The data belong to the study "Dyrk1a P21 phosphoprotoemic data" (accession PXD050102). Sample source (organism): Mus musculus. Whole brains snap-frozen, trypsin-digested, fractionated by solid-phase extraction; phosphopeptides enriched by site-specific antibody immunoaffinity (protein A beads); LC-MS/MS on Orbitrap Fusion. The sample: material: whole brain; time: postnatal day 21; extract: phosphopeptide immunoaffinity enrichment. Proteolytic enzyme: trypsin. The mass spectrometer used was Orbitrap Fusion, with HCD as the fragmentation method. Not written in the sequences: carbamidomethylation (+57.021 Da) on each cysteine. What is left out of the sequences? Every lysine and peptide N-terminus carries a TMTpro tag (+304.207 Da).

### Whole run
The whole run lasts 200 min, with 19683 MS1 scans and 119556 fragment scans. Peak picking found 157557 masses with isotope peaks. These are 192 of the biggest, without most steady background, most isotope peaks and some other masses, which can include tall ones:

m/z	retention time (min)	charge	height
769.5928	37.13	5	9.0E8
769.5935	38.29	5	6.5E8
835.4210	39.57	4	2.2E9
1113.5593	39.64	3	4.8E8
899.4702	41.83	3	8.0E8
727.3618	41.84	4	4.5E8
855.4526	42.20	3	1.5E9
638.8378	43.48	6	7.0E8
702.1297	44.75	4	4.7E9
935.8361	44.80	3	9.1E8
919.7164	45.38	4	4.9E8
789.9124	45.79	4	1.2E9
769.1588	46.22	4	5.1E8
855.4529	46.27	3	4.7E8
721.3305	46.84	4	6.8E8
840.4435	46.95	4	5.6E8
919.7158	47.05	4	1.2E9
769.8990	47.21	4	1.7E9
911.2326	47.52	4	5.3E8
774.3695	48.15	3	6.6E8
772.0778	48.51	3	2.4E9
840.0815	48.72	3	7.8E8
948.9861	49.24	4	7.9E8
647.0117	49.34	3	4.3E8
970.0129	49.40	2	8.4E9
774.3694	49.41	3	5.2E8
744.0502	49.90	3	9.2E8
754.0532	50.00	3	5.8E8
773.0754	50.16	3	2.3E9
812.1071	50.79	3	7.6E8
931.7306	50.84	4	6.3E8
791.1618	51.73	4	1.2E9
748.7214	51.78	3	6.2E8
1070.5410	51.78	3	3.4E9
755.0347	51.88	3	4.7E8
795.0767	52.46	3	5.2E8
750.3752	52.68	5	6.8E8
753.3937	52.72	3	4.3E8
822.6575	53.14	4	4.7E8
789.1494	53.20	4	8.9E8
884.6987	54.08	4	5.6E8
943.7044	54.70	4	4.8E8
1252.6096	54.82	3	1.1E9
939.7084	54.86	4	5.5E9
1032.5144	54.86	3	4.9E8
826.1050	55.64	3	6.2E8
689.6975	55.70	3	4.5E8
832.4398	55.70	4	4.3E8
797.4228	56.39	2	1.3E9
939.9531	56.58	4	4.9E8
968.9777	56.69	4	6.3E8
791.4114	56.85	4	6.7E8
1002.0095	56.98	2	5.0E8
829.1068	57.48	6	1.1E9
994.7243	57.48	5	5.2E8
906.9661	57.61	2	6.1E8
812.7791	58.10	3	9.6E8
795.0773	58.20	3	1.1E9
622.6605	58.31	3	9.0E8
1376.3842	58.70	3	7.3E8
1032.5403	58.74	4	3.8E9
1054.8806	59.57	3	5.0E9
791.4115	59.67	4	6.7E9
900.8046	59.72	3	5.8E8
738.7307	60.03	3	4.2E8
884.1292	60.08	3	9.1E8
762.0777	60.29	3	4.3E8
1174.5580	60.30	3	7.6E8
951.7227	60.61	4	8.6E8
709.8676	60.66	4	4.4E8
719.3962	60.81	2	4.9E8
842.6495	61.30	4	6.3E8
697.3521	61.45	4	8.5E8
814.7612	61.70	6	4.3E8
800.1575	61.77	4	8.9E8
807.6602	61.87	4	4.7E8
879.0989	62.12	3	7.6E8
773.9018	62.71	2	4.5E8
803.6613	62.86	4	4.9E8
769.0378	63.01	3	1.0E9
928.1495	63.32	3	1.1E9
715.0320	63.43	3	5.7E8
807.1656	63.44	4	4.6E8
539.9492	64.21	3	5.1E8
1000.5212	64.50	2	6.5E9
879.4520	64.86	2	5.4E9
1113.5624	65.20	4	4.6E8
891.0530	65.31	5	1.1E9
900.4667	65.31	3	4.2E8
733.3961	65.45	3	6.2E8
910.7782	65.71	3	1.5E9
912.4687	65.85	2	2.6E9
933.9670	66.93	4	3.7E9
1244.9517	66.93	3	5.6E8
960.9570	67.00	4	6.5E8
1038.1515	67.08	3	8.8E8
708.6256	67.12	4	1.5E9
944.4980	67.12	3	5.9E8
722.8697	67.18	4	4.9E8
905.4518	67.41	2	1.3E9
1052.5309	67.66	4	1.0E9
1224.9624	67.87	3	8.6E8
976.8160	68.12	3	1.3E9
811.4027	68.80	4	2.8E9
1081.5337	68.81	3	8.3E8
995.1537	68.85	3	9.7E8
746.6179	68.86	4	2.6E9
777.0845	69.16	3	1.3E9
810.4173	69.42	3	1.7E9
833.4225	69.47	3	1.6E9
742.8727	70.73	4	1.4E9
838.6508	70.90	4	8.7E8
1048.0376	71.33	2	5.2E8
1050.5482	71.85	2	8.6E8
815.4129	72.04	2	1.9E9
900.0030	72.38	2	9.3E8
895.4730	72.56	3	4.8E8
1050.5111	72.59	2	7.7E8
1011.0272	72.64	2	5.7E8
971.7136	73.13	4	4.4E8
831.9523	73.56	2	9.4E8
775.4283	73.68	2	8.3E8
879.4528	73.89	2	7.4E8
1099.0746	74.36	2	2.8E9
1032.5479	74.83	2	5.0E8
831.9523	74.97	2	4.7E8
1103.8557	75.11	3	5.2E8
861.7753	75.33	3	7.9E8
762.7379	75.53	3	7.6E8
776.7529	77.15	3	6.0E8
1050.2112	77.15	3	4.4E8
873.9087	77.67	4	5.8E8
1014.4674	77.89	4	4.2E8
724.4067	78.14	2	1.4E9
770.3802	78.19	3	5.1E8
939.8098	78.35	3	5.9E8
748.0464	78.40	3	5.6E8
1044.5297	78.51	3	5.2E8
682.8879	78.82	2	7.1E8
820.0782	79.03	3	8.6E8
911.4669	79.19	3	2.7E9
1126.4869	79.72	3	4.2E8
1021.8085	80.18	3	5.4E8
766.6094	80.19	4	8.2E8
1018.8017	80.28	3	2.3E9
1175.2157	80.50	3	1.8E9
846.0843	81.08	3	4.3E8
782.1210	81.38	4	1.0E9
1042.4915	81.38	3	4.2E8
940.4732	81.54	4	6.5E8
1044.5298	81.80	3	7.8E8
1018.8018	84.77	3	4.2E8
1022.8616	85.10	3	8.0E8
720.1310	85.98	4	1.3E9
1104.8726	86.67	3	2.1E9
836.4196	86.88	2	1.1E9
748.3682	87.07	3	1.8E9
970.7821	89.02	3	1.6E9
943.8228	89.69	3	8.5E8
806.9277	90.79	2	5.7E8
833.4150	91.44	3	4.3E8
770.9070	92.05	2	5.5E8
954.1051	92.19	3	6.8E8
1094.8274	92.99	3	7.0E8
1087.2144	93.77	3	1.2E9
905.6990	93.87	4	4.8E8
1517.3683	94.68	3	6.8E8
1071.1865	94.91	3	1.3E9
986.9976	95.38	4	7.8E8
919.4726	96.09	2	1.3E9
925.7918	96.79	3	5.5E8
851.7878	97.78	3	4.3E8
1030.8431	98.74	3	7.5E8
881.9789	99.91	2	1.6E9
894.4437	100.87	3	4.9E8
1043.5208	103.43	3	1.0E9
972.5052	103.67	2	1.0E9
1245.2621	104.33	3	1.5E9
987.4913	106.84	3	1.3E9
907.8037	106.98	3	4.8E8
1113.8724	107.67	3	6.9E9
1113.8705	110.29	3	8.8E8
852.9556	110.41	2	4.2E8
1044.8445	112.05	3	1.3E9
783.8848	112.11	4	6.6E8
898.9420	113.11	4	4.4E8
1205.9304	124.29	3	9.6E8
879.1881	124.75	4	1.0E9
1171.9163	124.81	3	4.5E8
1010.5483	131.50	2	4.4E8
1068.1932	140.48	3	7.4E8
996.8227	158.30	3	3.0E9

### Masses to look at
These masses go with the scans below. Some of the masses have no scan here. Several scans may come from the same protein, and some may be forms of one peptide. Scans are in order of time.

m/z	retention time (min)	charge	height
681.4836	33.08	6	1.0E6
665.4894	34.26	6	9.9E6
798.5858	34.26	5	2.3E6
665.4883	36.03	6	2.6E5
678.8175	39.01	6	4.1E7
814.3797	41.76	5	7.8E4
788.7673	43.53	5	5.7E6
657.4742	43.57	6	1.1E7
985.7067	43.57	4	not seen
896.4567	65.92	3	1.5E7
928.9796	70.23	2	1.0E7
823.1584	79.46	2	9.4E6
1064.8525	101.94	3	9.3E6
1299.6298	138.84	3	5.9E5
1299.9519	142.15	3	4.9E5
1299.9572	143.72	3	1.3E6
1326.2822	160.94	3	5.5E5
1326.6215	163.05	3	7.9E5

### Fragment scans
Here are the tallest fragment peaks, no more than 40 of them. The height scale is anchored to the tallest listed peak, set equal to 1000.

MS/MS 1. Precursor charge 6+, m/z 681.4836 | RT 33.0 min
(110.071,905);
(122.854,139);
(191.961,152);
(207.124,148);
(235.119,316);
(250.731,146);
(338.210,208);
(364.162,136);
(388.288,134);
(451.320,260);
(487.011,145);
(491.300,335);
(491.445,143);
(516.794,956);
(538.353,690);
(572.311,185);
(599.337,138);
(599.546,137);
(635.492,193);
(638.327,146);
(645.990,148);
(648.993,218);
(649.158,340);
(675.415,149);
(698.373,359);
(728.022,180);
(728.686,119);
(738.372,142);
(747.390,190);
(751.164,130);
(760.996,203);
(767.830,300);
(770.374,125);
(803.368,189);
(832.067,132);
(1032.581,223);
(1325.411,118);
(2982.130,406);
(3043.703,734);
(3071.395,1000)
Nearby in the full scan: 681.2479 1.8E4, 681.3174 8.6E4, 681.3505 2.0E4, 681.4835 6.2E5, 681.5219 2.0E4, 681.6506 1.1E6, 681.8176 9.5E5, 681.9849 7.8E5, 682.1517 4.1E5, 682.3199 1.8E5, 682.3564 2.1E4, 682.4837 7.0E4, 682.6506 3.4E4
Fragment matches: 451.320: y1 +K; 538.353: y2 +S; 675.415: y3 +H; 338.210: y3²⁺; 1032.581: y6 +PPY; 516.794: y6²⁺; 698.373: y9²⁺ +PHE; 491.300: b3²⁺ +EKD; 599.337: b5²⁺ +TD; 572.311: y7-H2O²⁺; 207.124: internal PH-CO; 235.119: internal PH; 364.162: internal PHE; 110.071: immonium H
Candidate peptides:
- EKDTDSTGS(ph)PDRDGM(ox)QPS(ph)PHEPPYHSK, tentative
- EKDTDS(ph)TGSPDRDGM(ox)QPS(ph)PHEPPYHSK, doubtful
- EKDTDS(ph)TGS(ph)PDRDGM(ox)QPSPHEPPYHSK, doubtful
- EKDTDST(ph)GSPDRDGM(ox)QPS(ph)PHEPPYHSK, doubtful

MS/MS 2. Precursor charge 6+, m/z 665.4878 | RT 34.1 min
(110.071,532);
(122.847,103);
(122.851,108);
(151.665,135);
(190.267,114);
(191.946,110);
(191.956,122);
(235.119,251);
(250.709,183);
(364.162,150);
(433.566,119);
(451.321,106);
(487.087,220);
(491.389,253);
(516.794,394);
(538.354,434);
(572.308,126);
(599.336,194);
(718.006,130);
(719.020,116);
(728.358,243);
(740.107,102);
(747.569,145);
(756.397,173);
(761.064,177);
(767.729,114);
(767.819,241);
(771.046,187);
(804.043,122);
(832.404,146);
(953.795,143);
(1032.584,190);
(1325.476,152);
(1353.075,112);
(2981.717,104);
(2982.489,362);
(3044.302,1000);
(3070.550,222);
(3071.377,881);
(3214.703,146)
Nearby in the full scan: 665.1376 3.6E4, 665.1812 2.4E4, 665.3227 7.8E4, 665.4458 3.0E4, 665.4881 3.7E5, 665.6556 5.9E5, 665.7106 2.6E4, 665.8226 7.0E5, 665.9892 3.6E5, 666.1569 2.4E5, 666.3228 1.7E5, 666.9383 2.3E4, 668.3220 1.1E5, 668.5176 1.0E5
Fragment matches: 451.321: y1 +K; 538.354: y2 +S; 1032.584: y6; 516.794: y6²⁺; 433.566: y8³⁺ +HE; 599.336: b5²⁺; 572.308: y7-H2O²⁺; 756.397: b9-H3PO4²⁺; 364.162: internal PHE; 110.071: immonium H
Candidate peptides:
- EKDTDSTGS(ph)PDRDGMQPSPHEPPYHSK, tentative
- EKDTDS(ph)TGSPDRDGMQPSPHEPPYHSK, doubtful

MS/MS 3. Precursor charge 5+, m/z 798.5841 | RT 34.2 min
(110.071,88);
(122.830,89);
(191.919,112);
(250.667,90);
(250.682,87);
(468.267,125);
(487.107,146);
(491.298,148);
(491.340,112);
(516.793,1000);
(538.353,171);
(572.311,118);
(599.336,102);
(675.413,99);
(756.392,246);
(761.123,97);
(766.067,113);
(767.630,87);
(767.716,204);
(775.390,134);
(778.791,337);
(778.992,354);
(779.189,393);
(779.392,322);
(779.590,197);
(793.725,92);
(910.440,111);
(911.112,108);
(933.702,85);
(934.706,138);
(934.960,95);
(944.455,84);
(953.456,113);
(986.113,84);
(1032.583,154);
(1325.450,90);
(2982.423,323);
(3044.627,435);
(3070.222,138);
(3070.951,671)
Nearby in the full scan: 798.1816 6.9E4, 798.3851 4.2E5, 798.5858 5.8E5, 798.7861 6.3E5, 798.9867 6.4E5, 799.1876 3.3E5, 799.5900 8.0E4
Fragment matches: 538.353: y2 +SK; 675.413: y3 +H; 468.267: y5²⁺ +PY; 1032.583: y6 +P; 516.793: y6²⁺; 793.725: y18³⁺; 491.298: b3²⁺ +EKD; 599.336: b5²⁺ +TD; 986.113: b21³⁺; 572.311: y7-H2O²⁺; 756.392: b9-H3PO4²⁺; 778.791: p-H3PO4⁵⁺; 110.071: immonium H; 778.992: p-H3PO4⁵⁺+i; 779.189: p-H3PO4⁵⁺+2i; 779.392: p-H3PO4⁵⁺+3i
Candidate peptides:
- EKDTDSTGS(ph)PDRDGMQPSPHEPPYHSK with an M+1 precursor, tentative
- EKDTDS(ph)TGSPDRDGMQPSPHEPPYHSK with an M+1 precursor, doubtful
- EKDTDSTGSPDRDGMQPS(ph)PHEPPYHSK with an M+1 precursor, doubtful
- EKDTDST(ph)GSPDRDGMQPSPHEPPYHSK with an M+1 precursor, doubtful

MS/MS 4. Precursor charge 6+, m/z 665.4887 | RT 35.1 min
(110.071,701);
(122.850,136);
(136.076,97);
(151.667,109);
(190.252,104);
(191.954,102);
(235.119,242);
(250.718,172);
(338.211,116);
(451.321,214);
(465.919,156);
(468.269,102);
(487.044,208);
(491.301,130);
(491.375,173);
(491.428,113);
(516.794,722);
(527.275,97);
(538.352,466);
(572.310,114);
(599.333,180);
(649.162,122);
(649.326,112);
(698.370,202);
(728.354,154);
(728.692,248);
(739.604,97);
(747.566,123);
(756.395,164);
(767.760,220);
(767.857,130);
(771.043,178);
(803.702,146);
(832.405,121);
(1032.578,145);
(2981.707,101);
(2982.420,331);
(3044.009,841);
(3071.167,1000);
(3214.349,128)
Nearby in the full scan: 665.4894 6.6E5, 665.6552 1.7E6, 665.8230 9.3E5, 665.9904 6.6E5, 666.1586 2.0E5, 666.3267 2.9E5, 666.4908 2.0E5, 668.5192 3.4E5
Fragment matches: 451.321: y1 +K; 538.352: y2 +S; 338.211: y3²⁺ +H; 468.269: y5²⁺ +PY; 1032.578: y6 +P; 516.794: y6²⁺; 698.370: y9²⁺ +PHE; 465.919: y9³⁺; 527.275: y11³⁺ +PS; 491.301: b3²⁺ +EKD; 599.333: b5²⁺ +TD; 803.702: b16³⁺; 572.310: y7-H2O²⁺; 756.395: b9-H3PO4²⁺; 649.162: p-H3PO4⁶⁺; 235.119: internal PH; 110.071: immonium H; 136.076: immonium Y; 649.326: p-H3PO4⁶⁺+i
Candidate peptides:
- EKDTDSTGS(ph)PDRDGMQPSPHEPPYHSK, leaning
- EKDTDS(ph)TGSPDRDGMQPSPHEPPYHSK, doubtful
- EKDTDSTGSPDRDGMQPS(ph)PHEPPYHSK, doubtful
- EKDTDST(ph)GSPDRDGMQPSPHEPPYHSK, doubtful

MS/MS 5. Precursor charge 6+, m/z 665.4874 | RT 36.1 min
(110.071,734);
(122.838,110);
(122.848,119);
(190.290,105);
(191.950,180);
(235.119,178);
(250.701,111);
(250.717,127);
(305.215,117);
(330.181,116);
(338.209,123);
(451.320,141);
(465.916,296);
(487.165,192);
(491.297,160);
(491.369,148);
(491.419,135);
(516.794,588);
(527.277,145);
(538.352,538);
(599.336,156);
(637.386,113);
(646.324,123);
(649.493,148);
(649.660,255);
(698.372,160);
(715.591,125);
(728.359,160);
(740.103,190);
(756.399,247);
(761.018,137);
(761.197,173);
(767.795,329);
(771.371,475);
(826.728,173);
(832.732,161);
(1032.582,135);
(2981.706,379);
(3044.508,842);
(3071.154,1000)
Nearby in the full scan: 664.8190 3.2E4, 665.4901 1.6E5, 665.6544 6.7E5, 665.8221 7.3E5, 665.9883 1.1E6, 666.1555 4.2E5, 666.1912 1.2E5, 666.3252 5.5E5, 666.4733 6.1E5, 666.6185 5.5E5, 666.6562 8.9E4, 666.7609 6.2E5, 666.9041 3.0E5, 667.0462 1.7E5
Fragment matches: 451.320: y1 +K; 538.352: y2 +S; 338.209: y3²⁺ +H; 1032.582: y6 +PPY; 516.794: y6²⁺; 698.372: y9²⁺ +PHE; 465.916: y9³⁺; 527.277: y11³⁺ +PS; 491.297: b3²⁺ +EKD; 599.336: b5²⁺ +TD; 761.018: b15³⁺; 756.399: b9-H3PO4²⁺; 110.071: immonium H; 305.215: intact tag
Candidate peptides:
- EKDTDSTGS(ph)PDRDGMQPSPHEPPYHSK, tentative
- EKDTDS(ph)TGSPDRDGMQPSPHEPPYHSK, doubtful
- EKDTDSTGSPDRDGMQPS(ph)PHEPPYHSK, doubtful
- EKDTDST(ph)GSPDRDGMQPSPHEPPYHSK, doubtful

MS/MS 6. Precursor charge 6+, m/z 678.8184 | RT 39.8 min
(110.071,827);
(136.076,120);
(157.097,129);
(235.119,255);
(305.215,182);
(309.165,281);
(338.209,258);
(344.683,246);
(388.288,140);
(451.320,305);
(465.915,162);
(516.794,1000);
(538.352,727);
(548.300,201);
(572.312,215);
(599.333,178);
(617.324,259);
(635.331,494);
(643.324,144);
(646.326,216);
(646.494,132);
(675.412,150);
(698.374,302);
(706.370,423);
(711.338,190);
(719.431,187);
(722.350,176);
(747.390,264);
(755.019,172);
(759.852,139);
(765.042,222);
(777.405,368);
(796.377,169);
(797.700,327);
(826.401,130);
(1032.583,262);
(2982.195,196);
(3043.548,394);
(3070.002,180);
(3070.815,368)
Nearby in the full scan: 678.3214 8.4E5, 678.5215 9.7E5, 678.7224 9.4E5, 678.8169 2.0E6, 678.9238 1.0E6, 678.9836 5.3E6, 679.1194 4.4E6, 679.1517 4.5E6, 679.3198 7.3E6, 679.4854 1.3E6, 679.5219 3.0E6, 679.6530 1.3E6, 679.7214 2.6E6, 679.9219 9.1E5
Fragment matches: 451.320: y1 +K; 538.352: y2 +S; 675.412: y3 +H; 338.209: y3²⁺; 1032.583: y6 +PPY; 516.794: y6²⁺; 698.374: y9²⁺ +PHE; 465.915: y9³⁺; 599.333: b5²⁺; 572.312: y7-H2O²⁺; 796.377: b9-H3PO4²⁺; 235.119: internal PH; 110.071: immonium H; 136.076: immonium Y; 305.215: intact tag
Candidate peptides:
- EKDTDS(ph)TGS(ph)PDRDGMQPSPHEPPYHSK, doubtful
- EKDTDSTGS(ph)PDRDGMQPS(ph)PHEPPYHSK, doubtful
- EKDTDST(ph)GS(ph)PDRDGMQPSPHEPPYHSK, doubtful
- EKDTDS(ph)TGSPDRDGMQPS(ph)PHEPPYHSK, doubtful

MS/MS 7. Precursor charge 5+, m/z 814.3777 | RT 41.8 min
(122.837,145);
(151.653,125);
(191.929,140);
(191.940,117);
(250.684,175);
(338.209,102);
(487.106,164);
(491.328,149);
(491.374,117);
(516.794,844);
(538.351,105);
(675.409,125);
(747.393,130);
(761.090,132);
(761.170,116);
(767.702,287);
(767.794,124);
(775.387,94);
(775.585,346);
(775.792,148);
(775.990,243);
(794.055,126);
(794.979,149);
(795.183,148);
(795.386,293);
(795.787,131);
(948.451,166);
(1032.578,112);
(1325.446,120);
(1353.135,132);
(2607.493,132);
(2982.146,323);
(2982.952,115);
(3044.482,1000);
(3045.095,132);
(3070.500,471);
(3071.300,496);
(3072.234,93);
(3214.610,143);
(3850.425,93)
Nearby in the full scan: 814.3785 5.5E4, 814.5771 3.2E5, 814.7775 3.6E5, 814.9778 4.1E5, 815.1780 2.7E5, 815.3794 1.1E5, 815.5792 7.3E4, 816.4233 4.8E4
Fragment matches: 538.351: y2 +SK; 675.409: y3 +H; 338.209: y3²⁺; 1032.578: y6 +PPY; 516.794: y6²⁺
Candidate peptides:
- EKDTDSTGS(ph)PDRDGMQPS(ph)PHEPPYHSK, doubtful
- EKDTDS(ph)TGSPDRDGMQPS(ph)PHEPPYHSK, doubtful
- EKDTDS(ph)TGS(ph)PDRDGMQPSPHEPPYHSK, doubtful
- EKDT(ph)DSTGSPDRDGMQPS(ph)PHEPPYHSK, doubtful

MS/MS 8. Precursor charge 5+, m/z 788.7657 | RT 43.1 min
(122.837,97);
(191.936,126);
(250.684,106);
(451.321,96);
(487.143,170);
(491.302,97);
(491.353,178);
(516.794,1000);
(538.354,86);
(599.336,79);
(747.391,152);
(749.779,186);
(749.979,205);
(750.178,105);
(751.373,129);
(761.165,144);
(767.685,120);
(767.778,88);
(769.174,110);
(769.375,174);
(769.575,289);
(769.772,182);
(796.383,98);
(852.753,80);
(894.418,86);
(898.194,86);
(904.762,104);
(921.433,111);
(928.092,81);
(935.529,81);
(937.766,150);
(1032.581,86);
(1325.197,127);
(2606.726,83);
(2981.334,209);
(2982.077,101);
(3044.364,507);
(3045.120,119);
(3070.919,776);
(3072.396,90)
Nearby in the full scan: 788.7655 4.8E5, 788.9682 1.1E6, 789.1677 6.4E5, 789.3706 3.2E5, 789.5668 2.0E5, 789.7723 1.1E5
Fragment matches: 451.321: y1 +K; 538.354: y2 +S; 935.529: y5 +PYH; 1032.581: y6 +P; 516.794: y6²⁺; 491.302: b3²⁺ +EKD; 599.336: b5²⁺ +TD; 796.383: b9-H3PO4²⁺; 769.174: p-H3PO4⁵⁺; 769.375: p-H3PO4⁵⁺+i; 769.575: p-H3PO4⁵⁺+2i; 769.772: p-H3PO4⁵⁺+3i
Candidate peptides:
- EKDTDS(ph)TGS(ph)PDRDGMPSPHEPPYHSK, doubtful
- EKDTDST(ph)GS(ph)PDRDGMPSPHEPPYHSK, doubtful
- EKDTDSTGS(ph)PDRDGMPS(ph)PHEPPYHSK, doubtful
- EKDTDS(ph)TGSPDRDGMPS(ph)PHEPPYHSK, doubtful

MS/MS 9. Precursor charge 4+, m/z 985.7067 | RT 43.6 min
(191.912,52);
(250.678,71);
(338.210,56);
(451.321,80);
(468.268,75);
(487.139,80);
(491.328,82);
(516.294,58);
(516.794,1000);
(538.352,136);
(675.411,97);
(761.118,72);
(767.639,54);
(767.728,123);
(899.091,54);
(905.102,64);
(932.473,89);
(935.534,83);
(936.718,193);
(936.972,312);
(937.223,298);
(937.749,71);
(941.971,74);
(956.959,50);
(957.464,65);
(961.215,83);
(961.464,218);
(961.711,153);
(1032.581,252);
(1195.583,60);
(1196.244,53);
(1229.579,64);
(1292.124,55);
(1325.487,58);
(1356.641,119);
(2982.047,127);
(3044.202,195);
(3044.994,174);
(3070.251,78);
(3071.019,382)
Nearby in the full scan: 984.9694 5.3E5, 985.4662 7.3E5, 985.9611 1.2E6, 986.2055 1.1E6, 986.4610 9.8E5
Fragment matches: 451.321: y1 +K; 538.352: y2 +S; 675.411: y3 +H; 338.210: y3²⁺; 935.534: y5 +PY; 468.268: y5²⁺; 1032.581: y6 +P; 516.794: y6²⁺; 961.215: p-H3PO4⁴⁺; 961.464: p-H3PO4⁴⁺+i; 961.711: p-H3PO4⁴⁺+2i
Candidate peptides:
- EKDTDSTGS(ph)PDRDGMPS(ph)PHEPPYHSK, doubtful
- EKDTDS(ph)TGS(ph)PDRDGMPSPHEPPYHSK, doubtful
- EKDTDS(ph)TGSPDRDGMPS(ph)PHEPPYHSK, doubtful
- EKDT(ph)DSTGS(ph)PDRDGMPSPHEPPYHSK, doubtful

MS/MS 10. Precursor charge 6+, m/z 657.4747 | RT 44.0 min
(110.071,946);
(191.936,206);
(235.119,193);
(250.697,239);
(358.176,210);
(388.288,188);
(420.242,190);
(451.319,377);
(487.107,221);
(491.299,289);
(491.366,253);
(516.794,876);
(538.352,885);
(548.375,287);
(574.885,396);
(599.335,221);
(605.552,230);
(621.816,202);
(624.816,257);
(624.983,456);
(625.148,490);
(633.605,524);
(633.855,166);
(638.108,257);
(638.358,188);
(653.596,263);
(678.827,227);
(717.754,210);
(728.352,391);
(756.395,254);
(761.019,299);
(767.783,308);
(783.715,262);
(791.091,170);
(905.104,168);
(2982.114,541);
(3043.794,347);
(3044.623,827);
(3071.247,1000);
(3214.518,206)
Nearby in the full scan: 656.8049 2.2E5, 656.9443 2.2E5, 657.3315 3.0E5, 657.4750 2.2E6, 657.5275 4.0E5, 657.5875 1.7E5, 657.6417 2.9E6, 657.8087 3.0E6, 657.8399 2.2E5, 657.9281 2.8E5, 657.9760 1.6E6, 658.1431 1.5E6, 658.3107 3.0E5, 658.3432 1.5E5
Fragment matches: 451.319: y1 +K; 538.352: y2 +S; 516.794: y6²⁺; 491.299: b3²⁺ +EKD; 599.335: b5²⁺ +TD; 761.019: b15³⁺; 633.855: b6-H2O²⁺; 756.395: b9-H3PO4²⁺; 358.176: internal PPY; 110.071: immonium H
Candidate peptides:
- EKDTDSTGS(ph)PDRDGMPS(ph)PHEPPYHSK, tentative
- EKDTDS(ph)TGSPDRDGMPS(ph)PHEPPYHSK, doubtful
- EKDTDST(ph)GSPDRDGMPS(ph)PHEPPYHSK, doubtful

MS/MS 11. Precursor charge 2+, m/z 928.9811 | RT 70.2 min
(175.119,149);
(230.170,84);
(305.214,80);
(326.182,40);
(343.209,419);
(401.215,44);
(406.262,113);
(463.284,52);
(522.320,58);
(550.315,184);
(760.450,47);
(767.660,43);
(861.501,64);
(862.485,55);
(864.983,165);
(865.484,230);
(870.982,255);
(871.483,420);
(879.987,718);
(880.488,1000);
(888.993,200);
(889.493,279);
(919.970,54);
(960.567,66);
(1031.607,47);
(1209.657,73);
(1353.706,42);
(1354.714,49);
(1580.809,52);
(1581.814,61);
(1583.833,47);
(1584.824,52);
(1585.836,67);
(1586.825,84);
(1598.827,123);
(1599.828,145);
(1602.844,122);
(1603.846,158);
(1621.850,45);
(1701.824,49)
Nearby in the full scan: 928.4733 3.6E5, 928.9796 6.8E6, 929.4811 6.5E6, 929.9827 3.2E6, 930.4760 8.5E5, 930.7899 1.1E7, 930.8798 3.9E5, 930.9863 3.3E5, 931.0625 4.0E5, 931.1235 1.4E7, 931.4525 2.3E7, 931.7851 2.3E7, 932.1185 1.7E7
Fragment matches: 175.119: y1 +R; 343.209: y3 +PA; 406.262: b1 +T; 463.284: b2 +G; 550.315: b3 +S; 760.450: b5 +PL; 861.501: b6 +T; 960.567: b7 +V; 1031.607: b8 +A; 326.182: y3-NH3; 1209.657: y13-H3PO4; 1353.706: y15-H3PO4; 522.320: a3; 879.987: p-H3PO4²⁺; 919.970: p-H2O²⁺; 305.214: intact tag; 880.488: p-H3PO4²⁺+i; 1354.714: y15-H3PO4+i
Candidate peptides:
- TGSPLTVATGASS(ph)PAR, leaning
- TGSPLTVAT(ph)GASSPAR, doubtful
- TGSPLTVATGAS(ph)SPAR, doubtful

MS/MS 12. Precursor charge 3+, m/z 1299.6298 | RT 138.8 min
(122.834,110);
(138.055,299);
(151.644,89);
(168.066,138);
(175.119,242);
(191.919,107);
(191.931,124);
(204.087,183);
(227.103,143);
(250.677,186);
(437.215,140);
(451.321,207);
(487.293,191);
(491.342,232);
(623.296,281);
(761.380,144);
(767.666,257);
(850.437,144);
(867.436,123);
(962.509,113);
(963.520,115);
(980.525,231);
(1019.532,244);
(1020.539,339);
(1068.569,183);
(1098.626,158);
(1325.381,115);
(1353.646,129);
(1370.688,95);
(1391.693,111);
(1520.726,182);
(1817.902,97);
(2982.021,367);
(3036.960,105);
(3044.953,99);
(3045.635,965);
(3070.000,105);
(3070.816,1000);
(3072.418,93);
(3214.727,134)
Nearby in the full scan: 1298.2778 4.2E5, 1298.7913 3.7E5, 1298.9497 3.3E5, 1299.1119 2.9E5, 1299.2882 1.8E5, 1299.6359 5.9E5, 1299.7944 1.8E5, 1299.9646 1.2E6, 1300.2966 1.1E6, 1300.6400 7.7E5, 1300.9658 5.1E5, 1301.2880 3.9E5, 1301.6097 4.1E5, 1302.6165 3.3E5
Fragment matches: 175.119: y1 +R; 437.215: y3 +FD; 623.296: y4 +W; 1019.532: y8; 867.436: b6; 980.525: b7 +I; 962.509: b7-H2O; 963.520: b7-H2O+i
Candidate peptides:
- AESTSSISS(ph)TNSLSAATTPTVENEQPSLVWFDR, doubtful
- AESTSSIS(ph)STNSLSAATTPTVENEQPSLVWFDR, doubtful
- AESTSSISSTNSLSAATT(ph)PTVENEQPSLVWFDR, doubtful
- AESTSSISSTNS(ph)LSAATTPTVENEQPSLVWFDR, doubtful

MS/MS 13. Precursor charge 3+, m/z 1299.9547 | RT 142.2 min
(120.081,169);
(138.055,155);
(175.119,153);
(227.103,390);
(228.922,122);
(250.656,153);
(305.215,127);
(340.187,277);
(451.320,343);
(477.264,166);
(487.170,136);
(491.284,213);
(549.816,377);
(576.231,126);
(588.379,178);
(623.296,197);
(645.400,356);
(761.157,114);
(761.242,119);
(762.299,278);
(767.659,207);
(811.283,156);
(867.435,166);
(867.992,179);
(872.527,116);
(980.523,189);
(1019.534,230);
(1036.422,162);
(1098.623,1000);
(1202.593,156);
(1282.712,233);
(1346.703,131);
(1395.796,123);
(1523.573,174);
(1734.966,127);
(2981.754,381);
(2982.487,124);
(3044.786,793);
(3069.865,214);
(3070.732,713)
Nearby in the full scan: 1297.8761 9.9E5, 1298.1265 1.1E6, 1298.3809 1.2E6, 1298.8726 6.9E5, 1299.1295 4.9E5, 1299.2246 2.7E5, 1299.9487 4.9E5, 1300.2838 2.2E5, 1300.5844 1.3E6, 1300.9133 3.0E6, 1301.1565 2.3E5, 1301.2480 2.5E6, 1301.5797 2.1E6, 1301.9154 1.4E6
Fragment matches: 175.119: y1 +R; 623.296: y4 +WFD; 1019.534: y8; 867.435: b6; 980.523: b7 +I; 120.081: immonium F; 305.215: intact tag
Candidate peptides:
- AESTSSIS(ph)STNSLSAATTPTVENEQPSLVWFDR with an M+1 precursor, doubtful
- AESTSSISS(ph)TNSLSAATTPTVENEQPSLVWFDR with an M+1 precursor, doubtful
- AESTSSISSTNSLSAATT(ph)PTVENEQPSLVWFDR with an M+1 precursor, doubtful
- AESTSSISSTNS(ph)LSAATTPTVENEQPSLVWFDR with an M+1 precursor, doubtful

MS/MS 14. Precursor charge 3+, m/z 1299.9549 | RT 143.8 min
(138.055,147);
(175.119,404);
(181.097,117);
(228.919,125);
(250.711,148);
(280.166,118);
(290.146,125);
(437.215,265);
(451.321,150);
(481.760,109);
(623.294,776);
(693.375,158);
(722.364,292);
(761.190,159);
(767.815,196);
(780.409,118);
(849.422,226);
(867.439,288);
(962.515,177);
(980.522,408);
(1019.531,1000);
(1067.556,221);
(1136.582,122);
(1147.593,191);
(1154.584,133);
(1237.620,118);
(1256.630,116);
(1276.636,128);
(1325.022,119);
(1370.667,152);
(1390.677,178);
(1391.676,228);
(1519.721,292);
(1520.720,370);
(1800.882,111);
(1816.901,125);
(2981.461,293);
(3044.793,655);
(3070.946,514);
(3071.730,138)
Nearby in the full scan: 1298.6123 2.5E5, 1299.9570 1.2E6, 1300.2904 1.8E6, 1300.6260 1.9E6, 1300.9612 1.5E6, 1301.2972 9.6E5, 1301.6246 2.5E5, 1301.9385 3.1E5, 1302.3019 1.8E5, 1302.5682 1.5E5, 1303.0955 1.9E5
Fragment matches: 175.119: y1 +R; 290.146: y2 +D; 437.215: y3 +F; 623.294: y4 +W; 722.364: y5 +V; 1019.531: y8 +PSL; 1147.593: y9 +Q; 1276.636: y10 +E; 1390.677: y11 +N; 1519.721: y12 +E; 1816.901: y15 +PTV; 693.375: b4; 780.409: b5 +S; 867.439: b6 +S; 980.522: b7 +I; 1067.556: b8 +S; 1154.584: b9 +S; 849.422: b6-H2O; 962.515: b7-H2O; 1136.582: b9-H2O; 1237.620: b10-H2O; 1391.676: y11+i; 1520.720: y12+i
Candidate peptides:
- AESTSSISSTNS(ph)LSAATTPTVENEQPSLVWFDR with an M+1 precursor, fairly confident

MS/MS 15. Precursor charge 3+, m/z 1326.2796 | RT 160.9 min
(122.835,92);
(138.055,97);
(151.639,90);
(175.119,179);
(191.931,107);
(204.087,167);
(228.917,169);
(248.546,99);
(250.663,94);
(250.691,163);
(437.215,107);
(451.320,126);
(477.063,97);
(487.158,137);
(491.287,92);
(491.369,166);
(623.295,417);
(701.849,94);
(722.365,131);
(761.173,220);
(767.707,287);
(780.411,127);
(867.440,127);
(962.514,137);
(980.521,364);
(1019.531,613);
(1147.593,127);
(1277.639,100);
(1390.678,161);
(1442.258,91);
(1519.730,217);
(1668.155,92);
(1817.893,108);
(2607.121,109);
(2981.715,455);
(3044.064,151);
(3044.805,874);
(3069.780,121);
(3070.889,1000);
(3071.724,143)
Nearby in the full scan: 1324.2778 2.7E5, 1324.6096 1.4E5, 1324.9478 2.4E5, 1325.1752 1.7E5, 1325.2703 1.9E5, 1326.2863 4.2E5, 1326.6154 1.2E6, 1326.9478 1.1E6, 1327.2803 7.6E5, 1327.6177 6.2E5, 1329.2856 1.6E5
Fragment matches: 175.119: y1 +R; 437.215: y3 +FD; 623.295: y4 +W; 722.365: y5 +V; 1019.531: y8 +PSL; 1147.593: y9 +Q; 1390.678: y11 +NE; 1519.730: y12 +E; 780.411: b5; 867.440: b6 +S; 980.521: b7 +I; 962.514: b7-H2O
Candidate peptides:
- AESTSSISS(ph)TNSLSAATT(ph)PTVENEQPSLVWFDR, doubtful
- AESTSSISS(ph)TNSLS(ph)AATTPTVENEQPSLVWFDR, doubtful
- AESTSSISS(ph)TNS(ph)LSAATTPTVENEQPSLVWFDR, doubtful
- AESTSSIS(ph)STNSLSAATT(ph)PTVENEQPSLVWFDR, doubtful

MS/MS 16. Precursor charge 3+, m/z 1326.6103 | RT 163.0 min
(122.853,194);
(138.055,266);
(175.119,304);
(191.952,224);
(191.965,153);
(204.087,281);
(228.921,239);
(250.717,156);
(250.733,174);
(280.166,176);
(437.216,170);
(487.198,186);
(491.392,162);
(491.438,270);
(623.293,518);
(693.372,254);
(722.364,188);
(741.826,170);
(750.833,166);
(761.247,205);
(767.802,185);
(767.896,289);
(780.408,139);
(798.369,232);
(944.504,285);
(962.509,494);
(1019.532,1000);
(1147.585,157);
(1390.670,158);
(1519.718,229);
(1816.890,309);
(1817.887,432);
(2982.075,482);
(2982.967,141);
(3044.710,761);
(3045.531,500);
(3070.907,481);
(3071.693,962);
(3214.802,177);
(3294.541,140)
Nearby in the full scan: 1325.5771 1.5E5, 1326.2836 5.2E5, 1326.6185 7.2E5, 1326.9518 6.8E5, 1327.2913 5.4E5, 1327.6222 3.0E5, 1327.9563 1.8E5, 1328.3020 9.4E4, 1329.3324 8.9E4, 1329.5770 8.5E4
Fragment matches: 175.119: y1 +R; 437.216: y3 +FD; 623.293: y4 +W; 722.364: y5 +V; 1019.532: y8 +PSL; 1147.585: y9 +Q; 1390.670: y11 +NE; 1519.718: y12 +E; 1816.890: y15 +PTV; 693.372: b4; 780.408: b5 +S; 962.509: b7-H3PO4; 1817.887: y15+i
Candidate peptides:
- AESTSS(ph)ISSTNSLSAATT(ph)PTVENEQPSLVWFDR with an M+1 precursor, doubtful
- AESTSS(ph)ISSTNSLS(ph)AATTPTVENEQPSLVWFDR with an M+1 precursor, doubtful
- AESTSS(ph)ISSTNS(ph)LSAATTPTVENEQPSLVWFDR with an M+1 precursor, doubtful
- AESTSS(ph)ISS(ph)TNSLSAATTPTVENEQPSLVWFDR with an M+1 precursor, doubtful

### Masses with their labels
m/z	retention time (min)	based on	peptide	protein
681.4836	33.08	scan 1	EKDTDSTGS(ph)PDRDGM(ox)QPS(ph)PHEPPYHSK (only a guess)	Sgip1, if the peptide is right
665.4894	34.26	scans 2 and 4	EKDTDSTGS(ph)PDRDGMQPSPHEPPYHSK (site uncertain)	Sgip1
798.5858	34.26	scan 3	EKDTDSTGS(ph)PDRDGMQPSPHEPPYHSK with an M+1 precursor (site uncertain)	Sgip1
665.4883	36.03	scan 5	EKDTDSTGS(ph)PDRDGMQPSPHEPPYHSK (site uncertain)	Sgip1
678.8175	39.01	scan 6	EKDTDS(ph)TGS(ph)PDRDGMQPSPHEPPYHSK (only a guess)	Sgip1, if the peptide is right
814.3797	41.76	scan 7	EKDTDSTGS(ph)PDRDGMQPS(ph)PHEPPYHSK (only a guess)	Sgip1, if the peptide is right
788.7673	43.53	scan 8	EKDTDS(ph)TGS(ph)PDRDGMPSPHEPPYHSK (only a guess)	a variant or close relative of Sgip1, if the peptide is right
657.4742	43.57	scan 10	EKDTDSTGS(ph)PDRDGMPS(ph)PHEPPYHSK (site uncertain)	a variant or close relative of Sgip1
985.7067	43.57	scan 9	EKDTDSTGS(ph)PDRDGMPS(ph)PHEPPYHSK (only a guess)	a variant or close relative of Sgip1, if the peptide is right
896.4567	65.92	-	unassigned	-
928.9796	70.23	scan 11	TGSPLTVATGASS(ph)PAR (site uncertain)	a variant or close relative of Sgip1
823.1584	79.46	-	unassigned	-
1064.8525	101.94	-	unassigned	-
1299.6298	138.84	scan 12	AESTSSISS(ph)TNSLSAATTPTVENEQPSLVWFDR (only a guess)	a variant or close relative of Sgip1, if the peptide is right
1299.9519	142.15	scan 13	AESTSSIS(ph)STNSLSAATTPTVENEQPSLVWFDR with an M+1 precursor (only a guess)	a variant or close relative of Sgip1, if the peptide is right
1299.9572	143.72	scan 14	AESTSSISSTNS(ph)LSAATTPTVENEQPSLVWFDR with an M+1 precursor	a variant or close relative of Sgip1
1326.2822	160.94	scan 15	AESTSSISS(ph)TNSLSAATT(ph)PTVENEQPSLVWFDR (only a guess)	a variant or close relative of Sgip1, if the peptide is right
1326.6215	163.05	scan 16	AESTSS(ph)ISSTNSLSAATT(ph)PTVENEQPSLVWFDR with an M+1 precursor (only a guess)	a variant or close relative of Sgip1, if the peptide is right

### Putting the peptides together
- Scans 3, 4, 5, 10, 11 and 14: 4 peptides of SH3-containing GRB2-like protein 3-interacting protein 1 (Sgip1, Q8VD37) or of its close relatives. Scans 1, 2, 6, 7, 8, 9, 12, 13, 15 and 16 may belong here too.